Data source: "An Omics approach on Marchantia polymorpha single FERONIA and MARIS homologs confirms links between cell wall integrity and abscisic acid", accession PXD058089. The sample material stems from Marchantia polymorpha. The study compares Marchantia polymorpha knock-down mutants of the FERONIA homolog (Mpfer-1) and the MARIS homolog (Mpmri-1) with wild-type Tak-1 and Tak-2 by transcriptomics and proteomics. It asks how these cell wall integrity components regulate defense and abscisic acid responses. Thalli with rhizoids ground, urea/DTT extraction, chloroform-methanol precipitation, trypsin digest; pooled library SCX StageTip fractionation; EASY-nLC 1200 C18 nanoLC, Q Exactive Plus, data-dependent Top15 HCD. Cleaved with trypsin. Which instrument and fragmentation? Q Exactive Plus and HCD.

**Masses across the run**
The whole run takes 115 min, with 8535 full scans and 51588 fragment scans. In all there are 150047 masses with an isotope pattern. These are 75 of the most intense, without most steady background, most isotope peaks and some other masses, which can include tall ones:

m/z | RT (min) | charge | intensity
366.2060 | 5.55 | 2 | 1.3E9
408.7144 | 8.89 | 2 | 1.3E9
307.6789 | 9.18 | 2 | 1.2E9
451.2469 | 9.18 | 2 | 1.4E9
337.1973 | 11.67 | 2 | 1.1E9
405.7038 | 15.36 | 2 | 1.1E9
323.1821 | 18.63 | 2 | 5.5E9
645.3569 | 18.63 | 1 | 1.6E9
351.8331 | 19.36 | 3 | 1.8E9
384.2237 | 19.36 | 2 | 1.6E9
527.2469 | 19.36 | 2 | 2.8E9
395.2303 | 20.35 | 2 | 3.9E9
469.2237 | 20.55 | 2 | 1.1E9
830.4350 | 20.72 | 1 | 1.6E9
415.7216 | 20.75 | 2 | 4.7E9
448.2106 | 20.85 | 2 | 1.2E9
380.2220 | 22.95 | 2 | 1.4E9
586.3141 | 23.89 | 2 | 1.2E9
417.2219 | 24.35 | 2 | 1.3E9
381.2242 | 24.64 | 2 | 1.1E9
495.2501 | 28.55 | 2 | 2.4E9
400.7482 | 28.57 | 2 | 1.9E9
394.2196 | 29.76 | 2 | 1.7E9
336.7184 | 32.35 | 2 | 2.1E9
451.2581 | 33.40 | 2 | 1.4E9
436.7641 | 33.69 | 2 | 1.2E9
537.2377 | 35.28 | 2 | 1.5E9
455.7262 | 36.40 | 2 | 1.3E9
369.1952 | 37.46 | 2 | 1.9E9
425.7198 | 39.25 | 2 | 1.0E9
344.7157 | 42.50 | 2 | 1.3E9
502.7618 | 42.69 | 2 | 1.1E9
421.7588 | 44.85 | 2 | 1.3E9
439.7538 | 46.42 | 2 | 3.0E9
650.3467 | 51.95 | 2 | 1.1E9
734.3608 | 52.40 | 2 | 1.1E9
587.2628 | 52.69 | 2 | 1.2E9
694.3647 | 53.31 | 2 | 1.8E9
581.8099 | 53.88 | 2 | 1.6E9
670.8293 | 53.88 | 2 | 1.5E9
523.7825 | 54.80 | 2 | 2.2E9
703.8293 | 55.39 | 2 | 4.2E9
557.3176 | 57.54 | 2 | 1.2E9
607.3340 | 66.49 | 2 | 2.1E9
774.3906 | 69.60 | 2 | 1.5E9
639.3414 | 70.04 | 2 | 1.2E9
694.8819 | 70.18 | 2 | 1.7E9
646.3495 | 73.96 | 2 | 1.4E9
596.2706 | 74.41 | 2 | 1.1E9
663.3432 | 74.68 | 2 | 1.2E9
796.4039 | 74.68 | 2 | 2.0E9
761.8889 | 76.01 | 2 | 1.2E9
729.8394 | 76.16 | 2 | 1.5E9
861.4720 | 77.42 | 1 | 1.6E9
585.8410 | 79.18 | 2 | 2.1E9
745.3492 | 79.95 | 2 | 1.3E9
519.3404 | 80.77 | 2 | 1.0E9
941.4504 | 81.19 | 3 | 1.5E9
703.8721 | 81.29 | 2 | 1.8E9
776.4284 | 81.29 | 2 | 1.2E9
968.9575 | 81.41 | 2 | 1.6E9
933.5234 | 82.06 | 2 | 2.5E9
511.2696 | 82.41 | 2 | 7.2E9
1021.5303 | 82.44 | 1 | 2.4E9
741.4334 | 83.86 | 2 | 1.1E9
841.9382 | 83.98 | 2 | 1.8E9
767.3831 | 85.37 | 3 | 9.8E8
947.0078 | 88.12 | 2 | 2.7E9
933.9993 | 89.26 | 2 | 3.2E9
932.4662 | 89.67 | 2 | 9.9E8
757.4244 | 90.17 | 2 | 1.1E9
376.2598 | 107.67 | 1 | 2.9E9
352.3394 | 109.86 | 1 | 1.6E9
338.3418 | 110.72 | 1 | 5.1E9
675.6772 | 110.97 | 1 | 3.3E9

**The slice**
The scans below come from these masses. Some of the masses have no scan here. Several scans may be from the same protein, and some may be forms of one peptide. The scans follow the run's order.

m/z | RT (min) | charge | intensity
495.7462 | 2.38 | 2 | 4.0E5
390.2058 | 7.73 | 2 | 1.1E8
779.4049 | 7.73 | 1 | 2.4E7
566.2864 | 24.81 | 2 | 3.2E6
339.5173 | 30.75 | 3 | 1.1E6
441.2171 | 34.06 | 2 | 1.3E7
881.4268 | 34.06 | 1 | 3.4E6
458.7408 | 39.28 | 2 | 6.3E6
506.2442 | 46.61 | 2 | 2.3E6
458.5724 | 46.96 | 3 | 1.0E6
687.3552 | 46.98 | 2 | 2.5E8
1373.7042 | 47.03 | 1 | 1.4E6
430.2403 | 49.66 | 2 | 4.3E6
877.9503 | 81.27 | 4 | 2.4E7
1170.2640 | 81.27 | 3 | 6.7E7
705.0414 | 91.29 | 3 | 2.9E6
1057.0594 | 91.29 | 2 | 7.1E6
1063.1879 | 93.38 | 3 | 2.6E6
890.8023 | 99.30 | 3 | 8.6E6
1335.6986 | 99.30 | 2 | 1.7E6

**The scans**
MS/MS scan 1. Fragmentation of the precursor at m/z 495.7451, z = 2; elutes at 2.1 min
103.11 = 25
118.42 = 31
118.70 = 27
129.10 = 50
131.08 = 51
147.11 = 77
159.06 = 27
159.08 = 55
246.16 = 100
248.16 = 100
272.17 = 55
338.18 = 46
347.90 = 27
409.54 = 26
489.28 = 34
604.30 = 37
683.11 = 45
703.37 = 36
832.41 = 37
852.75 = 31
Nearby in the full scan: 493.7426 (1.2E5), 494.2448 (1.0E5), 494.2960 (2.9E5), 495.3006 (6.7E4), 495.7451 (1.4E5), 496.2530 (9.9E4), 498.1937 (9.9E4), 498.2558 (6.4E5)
Explained peaks: 246.16 -> y2; 489.28 -> y4; 604.30 -> y5; 703.37 -> y6; 832.41 -> y7; 159.08 -> b2; 131.08 -> a2
Proposed peptide: SAEVDKDAR
Reliability: confident

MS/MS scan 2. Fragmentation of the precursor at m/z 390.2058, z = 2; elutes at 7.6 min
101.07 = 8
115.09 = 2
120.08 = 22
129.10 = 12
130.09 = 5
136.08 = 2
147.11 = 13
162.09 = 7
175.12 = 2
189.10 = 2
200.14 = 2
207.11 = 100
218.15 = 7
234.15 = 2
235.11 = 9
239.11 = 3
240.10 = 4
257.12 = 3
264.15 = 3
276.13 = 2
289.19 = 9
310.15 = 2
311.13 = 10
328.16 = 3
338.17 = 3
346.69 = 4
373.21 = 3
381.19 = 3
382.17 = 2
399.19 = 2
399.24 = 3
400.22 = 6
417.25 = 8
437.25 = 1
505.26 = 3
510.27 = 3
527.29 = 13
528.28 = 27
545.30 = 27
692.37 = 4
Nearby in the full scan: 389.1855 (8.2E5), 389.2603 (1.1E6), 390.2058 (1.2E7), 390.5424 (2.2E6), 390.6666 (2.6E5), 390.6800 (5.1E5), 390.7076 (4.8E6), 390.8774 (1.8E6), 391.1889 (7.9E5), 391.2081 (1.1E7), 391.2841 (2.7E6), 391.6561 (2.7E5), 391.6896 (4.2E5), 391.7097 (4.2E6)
Explained peaks: 147.11 -> y1; 218.15 -> y2; 289.19 -> y3; 417.25 -> y4; 545.30 -> y5; 692.37 -> y6; 346.69 -> y6++; 235.11 -> b2; 129.10 -> y1-H2O; 130.09 -> y1-NH3; 200.14 -> y2-H2O; 400.22 -> y4-NH3; 528.28 -> y5-NH3; 338.17 -> y6-NH3++; 207.11 -> a2; 257.12 -> internal-QQ; 276.13 -> internal-FQ; 328.16 -> internal-QQA; 101.07 -> imm. Q; 120.08 -> imm. F
Proposed peptide: SFQQAAK
Reliability: confident

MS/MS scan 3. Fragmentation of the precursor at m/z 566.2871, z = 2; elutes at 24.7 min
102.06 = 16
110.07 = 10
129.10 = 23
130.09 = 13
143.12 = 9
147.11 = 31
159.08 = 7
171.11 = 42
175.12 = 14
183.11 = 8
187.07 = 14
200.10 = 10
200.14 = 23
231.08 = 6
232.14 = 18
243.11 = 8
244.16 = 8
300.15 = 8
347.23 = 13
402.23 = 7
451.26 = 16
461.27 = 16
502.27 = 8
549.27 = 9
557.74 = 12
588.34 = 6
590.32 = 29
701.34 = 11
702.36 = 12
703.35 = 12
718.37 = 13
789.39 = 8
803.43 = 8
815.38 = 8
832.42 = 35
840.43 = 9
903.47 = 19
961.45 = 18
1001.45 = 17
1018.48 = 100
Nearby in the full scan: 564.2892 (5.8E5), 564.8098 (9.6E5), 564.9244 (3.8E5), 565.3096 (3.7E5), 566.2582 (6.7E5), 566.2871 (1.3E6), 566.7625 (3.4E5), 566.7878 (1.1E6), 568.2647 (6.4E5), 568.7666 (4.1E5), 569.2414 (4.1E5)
Explained peaks: 147.11 -> y1; 347.23 -> y3; 461.27 -> y4; 590.32 -> y5; 718.37 -> y6; 832.42 -> y7; 961.45 -> y8; 1018.48 -> y9; 171.11 -> b2; 300.15 -> b3; 129.10 -> y1-H2O; 130.09 -> y1-NH3; 701.34 -> y6-NH3; 815.38 -> y7-NH3; 1001.45 -> y9-NH3; 143.12 -> a2; 159.08 -> internal-GE-CO; 187.07 -> internal-GE; 243.11 -> internal-NQ; 102.06 -> imm. E
Proposed peptide: IGENQENSLK
Reliability: confident

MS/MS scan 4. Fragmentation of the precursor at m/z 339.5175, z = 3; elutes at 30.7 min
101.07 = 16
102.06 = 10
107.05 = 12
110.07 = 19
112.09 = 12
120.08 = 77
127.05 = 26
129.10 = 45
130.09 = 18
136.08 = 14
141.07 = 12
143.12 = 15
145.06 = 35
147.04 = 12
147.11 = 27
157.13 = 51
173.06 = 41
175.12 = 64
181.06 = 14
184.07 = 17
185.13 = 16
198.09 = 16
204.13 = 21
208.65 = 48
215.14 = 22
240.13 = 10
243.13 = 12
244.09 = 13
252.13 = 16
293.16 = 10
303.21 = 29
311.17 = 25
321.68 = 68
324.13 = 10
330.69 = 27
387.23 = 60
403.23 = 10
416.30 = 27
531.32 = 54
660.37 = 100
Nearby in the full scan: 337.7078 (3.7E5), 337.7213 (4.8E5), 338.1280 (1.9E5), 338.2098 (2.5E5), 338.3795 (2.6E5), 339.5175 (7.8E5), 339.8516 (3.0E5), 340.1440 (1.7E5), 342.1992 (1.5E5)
Explained peaks: 175.12 -> y1; 303.21 -> y2; 208.65 -> y3++; 531.32 -> y4; 660.37 -> y5; 330.69 -> y5++; 387.23 -> y6++; 173.06 -> b2; 244.09 -> b3; 321.68 -> y5-H2O++; 145.06 -> a2; 157.13 -> internal-AI-CO; 185.13 -> internal-AI; 215.14 -> internal-IE-CO; 243.13 -> internal-IE; 102.06 -> imm. E; 112.09 -> imm. R-NH3
Proposed peptide: DGAIEDLKR
Reliability: confident

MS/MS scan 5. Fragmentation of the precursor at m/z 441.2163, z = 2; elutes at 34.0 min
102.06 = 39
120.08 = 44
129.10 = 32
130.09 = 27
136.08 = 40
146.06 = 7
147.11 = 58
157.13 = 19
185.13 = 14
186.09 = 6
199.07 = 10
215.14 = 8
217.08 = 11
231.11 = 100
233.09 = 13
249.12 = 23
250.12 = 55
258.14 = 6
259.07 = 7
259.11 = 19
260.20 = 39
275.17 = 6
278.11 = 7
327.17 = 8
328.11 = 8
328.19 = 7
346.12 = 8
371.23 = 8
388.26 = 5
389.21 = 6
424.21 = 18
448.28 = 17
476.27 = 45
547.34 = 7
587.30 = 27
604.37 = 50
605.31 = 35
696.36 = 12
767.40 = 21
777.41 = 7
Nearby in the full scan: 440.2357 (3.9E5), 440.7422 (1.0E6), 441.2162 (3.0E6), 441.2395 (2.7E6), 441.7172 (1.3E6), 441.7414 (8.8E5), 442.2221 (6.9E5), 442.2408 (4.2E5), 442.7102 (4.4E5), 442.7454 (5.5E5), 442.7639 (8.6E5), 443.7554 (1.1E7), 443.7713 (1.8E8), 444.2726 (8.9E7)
Explained peaks: 147.11 -> y1; 260.20 -> y2; 476.27 -> y4; 605.31 -> y5; 129.10 -> y1-H2O; 130.09 -> y1-NH3; 371.23 -> y3-H2O; 587.30 -> y5-H2O; 259.11 -> b2-H2O; 102.06 -> a1; 249.12 -> a2; 199.07 -> internal-ES-H2O; 217.08 -> internal-ES; 328.11 -> internal-ESE-H2O; 346.12 -> internal-ESE; 120.08 -> imm. F
Proposed peptide: EFESEIK
Reliability: confident

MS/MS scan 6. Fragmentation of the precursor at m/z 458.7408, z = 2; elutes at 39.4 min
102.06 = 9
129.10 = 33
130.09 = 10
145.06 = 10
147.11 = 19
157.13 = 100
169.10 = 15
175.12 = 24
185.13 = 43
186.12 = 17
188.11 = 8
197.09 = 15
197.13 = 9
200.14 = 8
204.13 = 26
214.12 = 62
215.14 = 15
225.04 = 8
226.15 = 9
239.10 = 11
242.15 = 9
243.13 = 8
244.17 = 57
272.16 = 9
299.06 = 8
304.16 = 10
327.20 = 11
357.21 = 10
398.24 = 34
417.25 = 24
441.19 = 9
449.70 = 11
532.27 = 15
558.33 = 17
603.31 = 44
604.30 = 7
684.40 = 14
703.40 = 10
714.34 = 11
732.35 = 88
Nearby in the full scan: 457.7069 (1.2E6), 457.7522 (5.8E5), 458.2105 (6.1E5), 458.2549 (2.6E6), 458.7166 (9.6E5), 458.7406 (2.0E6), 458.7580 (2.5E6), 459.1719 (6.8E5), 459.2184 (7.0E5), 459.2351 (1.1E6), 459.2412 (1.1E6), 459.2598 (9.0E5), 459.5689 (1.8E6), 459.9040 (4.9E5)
Explained peaks: 175.12 -> y1; 304.16 -> y2; 417.25 -> y3; 532.27 -> y4; 603.31 -> y5; 732.35 -> y6; 185.13 -> b2; 714.34 -> y6-H2O; 157.13 -> a2; 215.14 -> internal-LE-CO; 243.13 -> internal-LE; 102.06 -> imm. E
Proposed peptide: ALEADLER
Reliability: confident

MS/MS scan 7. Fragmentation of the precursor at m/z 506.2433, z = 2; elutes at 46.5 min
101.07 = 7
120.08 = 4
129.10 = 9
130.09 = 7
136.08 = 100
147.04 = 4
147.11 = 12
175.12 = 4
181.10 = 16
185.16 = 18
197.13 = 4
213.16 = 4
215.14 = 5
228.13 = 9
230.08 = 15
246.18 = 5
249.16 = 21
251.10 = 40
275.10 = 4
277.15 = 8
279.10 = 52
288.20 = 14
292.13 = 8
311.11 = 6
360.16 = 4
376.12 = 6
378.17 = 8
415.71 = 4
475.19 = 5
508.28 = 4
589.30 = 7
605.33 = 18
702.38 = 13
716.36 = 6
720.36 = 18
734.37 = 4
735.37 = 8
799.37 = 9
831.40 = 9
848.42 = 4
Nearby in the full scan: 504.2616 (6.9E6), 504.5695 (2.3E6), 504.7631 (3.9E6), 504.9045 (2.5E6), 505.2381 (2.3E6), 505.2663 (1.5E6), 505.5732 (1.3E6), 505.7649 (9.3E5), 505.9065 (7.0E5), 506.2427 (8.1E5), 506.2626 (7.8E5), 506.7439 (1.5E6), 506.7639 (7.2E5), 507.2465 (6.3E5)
Explained peaks: 147.11 -> y1; 246.18 -> y2; 720.36 -> y6; 848.42 -> y7; 292.13 -> b2; 129.10 -> y1-H2O; 130.09 -> y1-NH3; 831.40 -> y7-NH3; 415.71 -> y7-H2O++; 275.10 -> b2-NH3; 376.12 -> internal-MED; 475.19 -> internal-MEDV; 101.07 -> imm. Q; 136.08 -> imm. Y
Proposed peptide: YQMEDVVK
Reliability: leaning

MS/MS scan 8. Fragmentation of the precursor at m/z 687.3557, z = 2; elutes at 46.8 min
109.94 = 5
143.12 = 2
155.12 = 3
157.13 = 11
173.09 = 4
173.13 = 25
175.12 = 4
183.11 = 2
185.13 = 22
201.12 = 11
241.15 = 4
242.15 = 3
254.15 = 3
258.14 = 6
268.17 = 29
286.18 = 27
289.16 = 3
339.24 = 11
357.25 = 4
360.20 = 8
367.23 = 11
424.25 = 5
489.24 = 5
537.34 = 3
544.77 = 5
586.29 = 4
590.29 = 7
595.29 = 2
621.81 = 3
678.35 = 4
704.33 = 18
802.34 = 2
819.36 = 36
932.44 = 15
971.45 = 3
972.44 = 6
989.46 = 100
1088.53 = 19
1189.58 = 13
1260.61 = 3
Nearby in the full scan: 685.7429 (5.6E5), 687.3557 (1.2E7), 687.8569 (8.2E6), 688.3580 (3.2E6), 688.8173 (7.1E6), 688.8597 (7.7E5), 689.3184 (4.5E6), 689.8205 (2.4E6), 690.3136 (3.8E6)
Explained peaks: 175.12 -> y1; 289.16 -> y2; 360.20 -> y3; 489.24 -> y4; 590.29 -> y5; 704.33 -> y6; 819.36 -> y7; 932.44 -> y8; 989.46 -> y9; 1088.53 -> y10; 544.77 -> y10++; 1189.58 -> y11; 595.29 -> y11++; 1260.61 -> y12; 185.13 -> b2; 286.18 -> b3; 971.45 -> y9-H2O; 972.44 -> y9-NH3; 586.29 -> y11-H2O++; 621.81 -> y12-H2O++; 268.17 -> b3-H2O; 367.23 -> b4-H2O; 424.25 -> b5-H2O; 537.34 -> b6-H2O; 157.13 -> a2; 678.35 -> prec-H2O++; 173.09 -> internal-AT; 173.13 -> internal-TV-CO; 183.11 -> internal-TV-H2O; 201.12 -> internal-TV; 258.14 -> internal-TVG
Proposed peptide: LATVGLDNTEANR
Reliability: confident

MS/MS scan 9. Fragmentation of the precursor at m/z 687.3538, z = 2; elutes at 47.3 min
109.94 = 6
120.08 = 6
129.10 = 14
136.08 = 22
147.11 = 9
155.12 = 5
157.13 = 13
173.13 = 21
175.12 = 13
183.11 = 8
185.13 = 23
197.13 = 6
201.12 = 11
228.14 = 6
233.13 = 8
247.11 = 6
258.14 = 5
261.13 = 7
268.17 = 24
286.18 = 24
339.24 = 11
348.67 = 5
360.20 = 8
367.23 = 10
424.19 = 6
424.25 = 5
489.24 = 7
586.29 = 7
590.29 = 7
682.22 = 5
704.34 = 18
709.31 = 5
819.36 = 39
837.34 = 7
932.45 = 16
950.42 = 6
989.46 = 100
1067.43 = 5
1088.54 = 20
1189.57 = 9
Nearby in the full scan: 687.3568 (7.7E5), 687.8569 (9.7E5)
The same precursor as scan 8. The peaks in common include scan 8's y4, y5, y6, y7, y8, y9, y10 and y11.
Explained peaks: 175.12 -> y1; 360.20 -> y3; 489.24 -> y4; 590.29 -> y5; 704.34 -> y6; 819.36 -> y7; 932.45 -> y8; 989.46 -> y9; 1088.54 -> y10; 1189.57 -> y11; 185.13 -> b2; 286.18 -> b3; 586.29 -> y11-H2O++; 268.17 -> b3-H2O; 367.23 -> b4-H2O; 424.25 -> b5-H2O; 157.13 -> a2; 173.13 -> internal-TV-CO; 183.11 -> internal-TV-H2O; 201.12 -> internal-TV; 258.14 -> internal-TVG
Proposed peptide: LATVGLDNTEANR
Reliability: confident

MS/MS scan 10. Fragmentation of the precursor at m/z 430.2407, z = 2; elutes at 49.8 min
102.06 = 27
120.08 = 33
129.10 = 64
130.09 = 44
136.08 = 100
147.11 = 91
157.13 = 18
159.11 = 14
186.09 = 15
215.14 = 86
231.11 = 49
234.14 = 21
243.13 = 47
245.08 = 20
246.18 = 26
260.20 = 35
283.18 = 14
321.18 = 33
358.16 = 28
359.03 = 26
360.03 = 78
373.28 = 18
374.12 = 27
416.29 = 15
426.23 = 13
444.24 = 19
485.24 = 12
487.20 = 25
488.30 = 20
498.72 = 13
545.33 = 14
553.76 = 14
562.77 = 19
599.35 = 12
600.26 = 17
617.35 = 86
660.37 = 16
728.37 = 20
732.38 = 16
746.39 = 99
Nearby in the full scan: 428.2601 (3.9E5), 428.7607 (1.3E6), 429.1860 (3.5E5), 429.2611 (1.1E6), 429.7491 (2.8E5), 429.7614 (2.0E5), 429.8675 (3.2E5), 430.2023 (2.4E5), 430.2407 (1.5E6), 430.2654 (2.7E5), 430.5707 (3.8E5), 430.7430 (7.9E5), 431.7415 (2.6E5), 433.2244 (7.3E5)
Explained peaks: 147.11 -> y1; 260.20 -> y2; 373.28 -> y3; 488.30 -> y4; 617.35 -> y5; 746.39 -> y6; 243.13 -> b2; 487.20 -> b4; 129.10 -> y1-H2O; 130.09 -> y1-NH3; 728.37 -> y6-H2O; 215.14 -> a2; 245.08 -> internal-ED; 358.16 -> internal-EDI; 374.12 -> internal-EED; 102.06 -> imm. E
Proposed peptide: LEEDILK
Reliability: leaning
Other contenders: IEEDLIK (doubtful)
Leucine and isoleucine cannot be told apart here.

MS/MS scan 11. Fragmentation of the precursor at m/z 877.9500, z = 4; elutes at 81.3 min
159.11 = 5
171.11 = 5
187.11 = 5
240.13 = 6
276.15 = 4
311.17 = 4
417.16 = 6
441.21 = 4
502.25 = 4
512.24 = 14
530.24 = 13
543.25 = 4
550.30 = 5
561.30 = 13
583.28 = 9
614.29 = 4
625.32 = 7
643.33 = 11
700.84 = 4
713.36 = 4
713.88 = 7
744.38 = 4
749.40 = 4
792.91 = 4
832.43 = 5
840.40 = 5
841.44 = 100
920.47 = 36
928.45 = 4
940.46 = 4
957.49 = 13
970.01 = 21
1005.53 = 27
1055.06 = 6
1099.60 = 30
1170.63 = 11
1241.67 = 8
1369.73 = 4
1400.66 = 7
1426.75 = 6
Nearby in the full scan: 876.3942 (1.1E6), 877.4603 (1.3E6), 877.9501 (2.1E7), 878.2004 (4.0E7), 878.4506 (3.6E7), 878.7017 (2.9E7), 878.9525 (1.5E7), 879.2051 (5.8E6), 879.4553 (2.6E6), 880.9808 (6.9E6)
Explained peaks: 276.15 -> y2; 1099.60 -> y10; 550.30 -> y10++; 1170.63 -> y11; 1241.67 -> y12; 1369.73 -> y14; 1426.75 -> y15; 713.88 -> y15++; 749.40 -> y16++; 792.91 -> y17++; 841.44 -> y18++; 561.30 -> y18+++; 920.47 -> y20++; 970.01 -> y21++; 1005.53 -> y22++; 1055.06 -> y23++; 832.43 -> y29+++; 187.11 -> b2; 417.16 -> b4; 530.24 -> b5; 643.33 -> b6; 744.38 -> b7; 957.49 -> b9; 1400.66 -> b16; 512.24 -> b5-H2O; 625.32 -> b6-H2O; 840.40 -> b8-H2O; 940.46 -> b9-NH3; 159.11 -> a2; 502.25 -> a5; 171.11 -> internal-AV; 240.13 -> internal-AAP; 311.17 -> internal-AAAP; 441.21 -> internal-PSAGGA
Proposed peptide: SVDDLITNVGSGGGGAVAVSAPSAGGAAAPAAVEKVEEK
Reliability: confident

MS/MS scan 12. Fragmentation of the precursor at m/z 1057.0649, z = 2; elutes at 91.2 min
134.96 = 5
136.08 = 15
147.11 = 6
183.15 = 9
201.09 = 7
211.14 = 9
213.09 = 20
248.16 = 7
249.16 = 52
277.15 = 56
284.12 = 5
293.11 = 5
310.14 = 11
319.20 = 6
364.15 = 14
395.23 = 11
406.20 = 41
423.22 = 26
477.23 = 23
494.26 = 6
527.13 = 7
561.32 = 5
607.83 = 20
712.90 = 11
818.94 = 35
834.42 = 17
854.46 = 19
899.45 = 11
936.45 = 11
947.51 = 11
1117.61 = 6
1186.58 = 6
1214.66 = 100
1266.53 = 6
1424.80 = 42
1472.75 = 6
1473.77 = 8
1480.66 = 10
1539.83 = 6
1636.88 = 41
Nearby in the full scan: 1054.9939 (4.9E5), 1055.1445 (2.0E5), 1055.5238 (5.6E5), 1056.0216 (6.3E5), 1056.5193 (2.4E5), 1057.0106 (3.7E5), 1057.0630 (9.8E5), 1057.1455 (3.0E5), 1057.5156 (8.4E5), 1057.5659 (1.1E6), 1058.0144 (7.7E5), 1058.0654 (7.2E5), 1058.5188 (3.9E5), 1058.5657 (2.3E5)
Explained peaks: 147.11 -> y1; 248.16 -> y2; 319.20 -> y3; 561.32 -> y5; 834.42 -> y8; 947.51 -> y9; 1117.61 -> y11; 1214.66 -> y12; 607.83 -> y12++; 1424.80 -> y14; 712.90 -> y14++; 1539.83 -> y15; 1636.88 -> y16; 818.94 -> y16++; 854.46 -> y17++; 277.15 -> b2; 406.20 -> b3; 477.23 -> b4; 899.45 -> b8; 249.16 -> a2; 183.15 -> internal-PL-CO; 201.09 -> internal-EA; 211.14 -> internal-PL; 213.09 -> internal-PD; 284.12 -> internal-APD; 293.11 -> internal-YE; 310.14 -> internal-PDP; 364.15 -> internal-YEA; 423.22 -> internal-PDPL; 136.08 -> imm. Y
Proposed peptide: LYEAPDPLPGLISADELATK
Reliability: fairly confident

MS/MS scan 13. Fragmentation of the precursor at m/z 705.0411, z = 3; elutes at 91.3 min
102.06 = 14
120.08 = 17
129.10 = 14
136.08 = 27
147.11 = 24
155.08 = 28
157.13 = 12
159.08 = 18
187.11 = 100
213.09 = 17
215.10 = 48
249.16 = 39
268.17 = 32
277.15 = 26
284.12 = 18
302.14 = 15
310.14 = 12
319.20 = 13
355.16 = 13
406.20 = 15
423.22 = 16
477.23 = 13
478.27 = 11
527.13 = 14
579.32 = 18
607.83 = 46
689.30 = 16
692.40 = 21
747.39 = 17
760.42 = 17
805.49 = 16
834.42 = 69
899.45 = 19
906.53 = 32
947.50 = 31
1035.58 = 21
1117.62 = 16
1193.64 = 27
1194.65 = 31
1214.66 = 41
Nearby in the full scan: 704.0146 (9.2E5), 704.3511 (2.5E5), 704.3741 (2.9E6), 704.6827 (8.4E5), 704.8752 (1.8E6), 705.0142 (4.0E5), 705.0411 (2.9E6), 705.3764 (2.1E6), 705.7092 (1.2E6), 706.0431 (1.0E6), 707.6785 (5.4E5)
The same neutral mass as scan 12, at another charge and at about the same time. Recurring here: scan 12's b8, y1, y3, y8, y9, y11, y12 and y12++.
Explained peaks: 147.11 -> y1; 319.20 -> y3; 747.39 -> y7; 834.42 -> y8; 947.50 -> y9; 1117.62 -> y11; 1214.66 -> y12; 607.83 -> y12++; 277.15 -> b2; 406.20 -> b3; 477.23 -> b4; 899.45 -> b8; 129.10 -> y1-H2O; 249.16 -> a2; 155.08 -> internal-PG; 159.08 -> internal-SA; 213.09 -> internal-PD; 268.17 -> internal-LPG; 284.12 -> internal-APD; 310.14 -> internal-PDP; 423.22 -> internal-PDPL; 102.06 -> imm. E; 136.08 -> imm. Y
Proposed peptide: LYEAPDPLPGLISADELATK
Reliability: confident
Probable second peptide in the scan: DVSAETLLTTVMK/2 at m/z 704.37, with 215.10 -> b2; 302.14 -> b3; 478.27 -> y4; 579.32 -> y5; 692.40 -> y6; 805.49 -> y7; 906.53 -> y8; 1035.58 -> y9; 1193.64 -> y11

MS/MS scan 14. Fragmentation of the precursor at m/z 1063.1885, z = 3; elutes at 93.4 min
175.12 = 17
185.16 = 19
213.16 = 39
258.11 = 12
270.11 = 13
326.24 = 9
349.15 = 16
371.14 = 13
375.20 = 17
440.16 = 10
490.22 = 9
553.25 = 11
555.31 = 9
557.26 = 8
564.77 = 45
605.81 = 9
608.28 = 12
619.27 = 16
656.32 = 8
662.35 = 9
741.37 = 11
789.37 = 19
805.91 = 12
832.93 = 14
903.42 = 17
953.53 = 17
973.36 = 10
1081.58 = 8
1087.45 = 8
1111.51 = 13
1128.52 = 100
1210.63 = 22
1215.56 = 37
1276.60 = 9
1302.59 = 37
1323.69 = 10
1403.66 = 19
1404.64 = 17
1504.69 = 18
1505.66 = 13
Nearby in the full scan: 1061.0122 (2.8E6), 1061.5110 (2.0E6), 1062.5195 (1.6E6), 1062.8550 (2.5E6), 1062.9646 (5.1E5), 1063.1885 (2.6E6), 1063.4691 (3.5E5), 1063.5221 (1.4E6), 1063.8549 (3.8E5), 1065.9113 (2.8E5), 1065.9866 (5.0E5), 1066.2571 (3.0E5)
Explained peaks: 175.12 -> y1; 375.20 -> y3; 490.22 -> y4; 619.27 -> y5; 789.37 -> y7; 903.42 -> y8; 1128.52 -> y10; 564.77 -> y10++; 1215.56 -> y11; 608.28 -> y11++; 1302.59 -> y12; 1504.69 -> y14; 213.16 -> b2; 326.24 -> b3; 555.31 -> b6; 953.53 -> b10; 1081.58 -> b11; 1210.63 -> b12; 1111.51 -> y10-NH3; 185.16 -> a2; 258.11 -> internal-QE
Proposed peptide: LVIGDGIDAVQEIADTATTSSPQNGIEDAER at M+2
Reliability: confident

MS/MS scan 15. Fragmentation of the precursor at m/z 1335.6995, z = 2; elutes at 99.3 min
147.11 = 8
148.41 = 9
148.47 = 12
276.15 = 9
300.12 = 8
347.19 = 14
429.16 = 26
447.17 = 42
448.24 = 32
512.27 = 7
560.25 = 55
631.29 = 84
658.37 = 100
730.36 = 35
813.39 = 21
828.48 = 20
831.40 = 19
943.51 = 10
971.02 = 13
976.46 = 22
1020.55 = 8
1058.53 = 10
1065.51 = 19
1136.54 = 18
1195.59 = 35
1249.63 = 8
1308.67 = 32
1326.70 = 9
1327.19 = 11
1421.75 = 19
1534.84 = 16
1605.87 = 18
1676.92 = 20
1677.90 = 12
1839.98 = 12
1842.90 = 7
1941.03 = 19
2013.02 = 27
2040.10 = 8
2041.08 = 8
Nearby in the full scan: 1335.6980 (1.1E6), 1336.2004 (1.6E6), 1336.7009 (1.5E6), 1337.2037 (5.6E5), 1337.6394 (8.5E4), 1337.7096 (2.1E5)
Explained peaks: 147.11 -> y1; 276.15 -> y2; 347.19 -> y3; 448.24 -> y4; 658.37 -> y6; 828.48 -> y8; 943.51 -> y9; 1058.53 -> y10; 1195.59 -> y11; 1308.67 -> y12; 1421.75 -> y13; 1534.84 -> y14; 1605.87 -> y15; 1676.92 -> y16; 1839.98 -> y17; 1941.03 -> y18; 971.02 -> y18++; 2040.10 -> y19; 1020.55 -> y19++; 447.17 -> b4; 560.25 -> b5; 631.29 -> b6; 730.36 -> b7; 831.40 -> b8; 1065.51 -> b10; 1136.54 -> b11; 1249.63 -> b12; 1842.90 -> b17; 2013.02 -> b19; 300.12 -> b3-H2O; 429.16 -> b4-H2O; 813.39 -> b8-H2O; 976.46 -> b9-H2O; 1327.19 -> prec-NH3++; 512.27 -> internal-PITAE
Proposed peptide: [+42.0106]-STSELAVTYAALILHDDGIPITAEK
Reliability: confident

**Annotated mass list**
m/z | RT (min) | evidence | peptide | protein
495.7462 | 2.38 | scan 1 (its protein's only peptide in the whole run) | SAEVDKDAR | Sel1 repeat family protein (A0AAF6BDP5) (rests on one peptide)
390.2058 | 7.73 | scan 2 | SFQQAAK | Sec-independent protein translocase protein TatA (A0A176WA60)
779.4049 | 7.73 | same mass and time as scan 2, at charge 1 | SFQQAAK | Sec-independent protein translocase protein TatA (A0A176WA60)
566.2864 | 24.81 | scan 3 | IGENQENSLK | Protein CASP (A0A176WI88)
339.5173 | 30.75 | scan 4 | DGAIEDLKR | Protein CASP (A0A176WI88)
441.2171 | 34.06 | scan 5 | EFESEIK | Sec-independent protein translocase protein TatA (A0A176WA60)
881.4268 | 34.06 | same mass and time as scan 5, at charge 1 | EFESEIK | Sec-independent protein translocase protein TatA (A0A176WA60)
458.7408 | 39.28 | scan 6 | ALEADLER | Protein CASP (A0A176WI88)
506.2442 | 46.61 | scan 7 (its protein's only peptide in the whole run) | YQMEDVVK (uncertain) | Methyltransferase type 11 domain-containing protein (A0A176W3F3), if the peptide is right (rests on one peptide)
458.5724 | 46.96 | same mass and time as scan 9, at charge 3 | LATVGLDNTEANR | Fructose-bisphosphate aldolase (A0A176W6T7)
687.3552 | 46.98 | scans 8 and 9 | LATVGLDNTEANR | Fructose-bisphosphate aldolase (A0A176W6T7)
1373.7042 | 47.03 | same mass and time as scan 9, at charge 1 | LATVGLDNTEANR | Fructose-bisphosphate aldolase (A0A176W6T7)
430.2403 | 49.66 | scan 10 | LEEDILK (I or L uncertain) | Protein CASP (A0A176WI88)
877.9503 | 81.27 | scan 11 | SVDDLITNVGSGGGGAVAVSAPSAGGAAAPAAVEKVEEK | 60S acidic ribosomal protein P1 (A0A176VN31)
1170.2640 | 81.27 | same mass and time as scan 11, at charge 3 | SVDDLITNVGSGGGGAVAVSAPSAGGAAAPAAVEKVEEK | 60S acidic ribosomal protein P1 (A0A176VN31)
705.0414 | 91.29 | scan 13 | LYEAPDPLPGLISADELATK | Protein CASP (A0A176WI88)
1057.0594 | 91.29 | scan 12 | LYEAPDPLPGLISADELATK | Protein CASP (A0A176WI88)
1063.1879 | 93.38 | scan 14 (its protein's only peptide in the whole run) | LVIGDGIDAVQEIADTATTSSPQNGIEDAER at M+2 | Methyltransferase type 11 domain-containing protein (A0A176W3F3) (rests on one peptide)
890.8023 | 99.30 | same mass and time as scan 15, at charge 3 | [+42.0106]-STSELAVTYAALILHDDGIPITAEK | 60S acidic ribosomal protein P1 (A0A176VN31)
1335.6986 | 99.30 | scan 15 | [+42.0106]-STSELAVTYAALILHDDGIPITAEK | 60S acidic ribosomal protein P1 (A0A176VN31)

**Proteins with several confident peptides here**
- Scans 2 and 5: 2 peptides of Sec-independent protein translocase protein TatA (AXG93_773s1590, A0A176WA60). These scans cover residues 243-256 of its 293 residues.
- Scans 3, 4, 6, 10, 12 and 13: 5 peptides of Protein CASP (AXG93_2278s1520, A0A176WI88). These scans cover residues 58-67, 123-142, 361-369, 468-474 and 550-557 of its 706 residues.
- Scans 11 and 15: 2 peptides of 60S acidic ribosomal protein P1 (AXG93_1275s1220, A0A176VN31). These scans cover residues 2-26 and 54-92 of its 110 residues.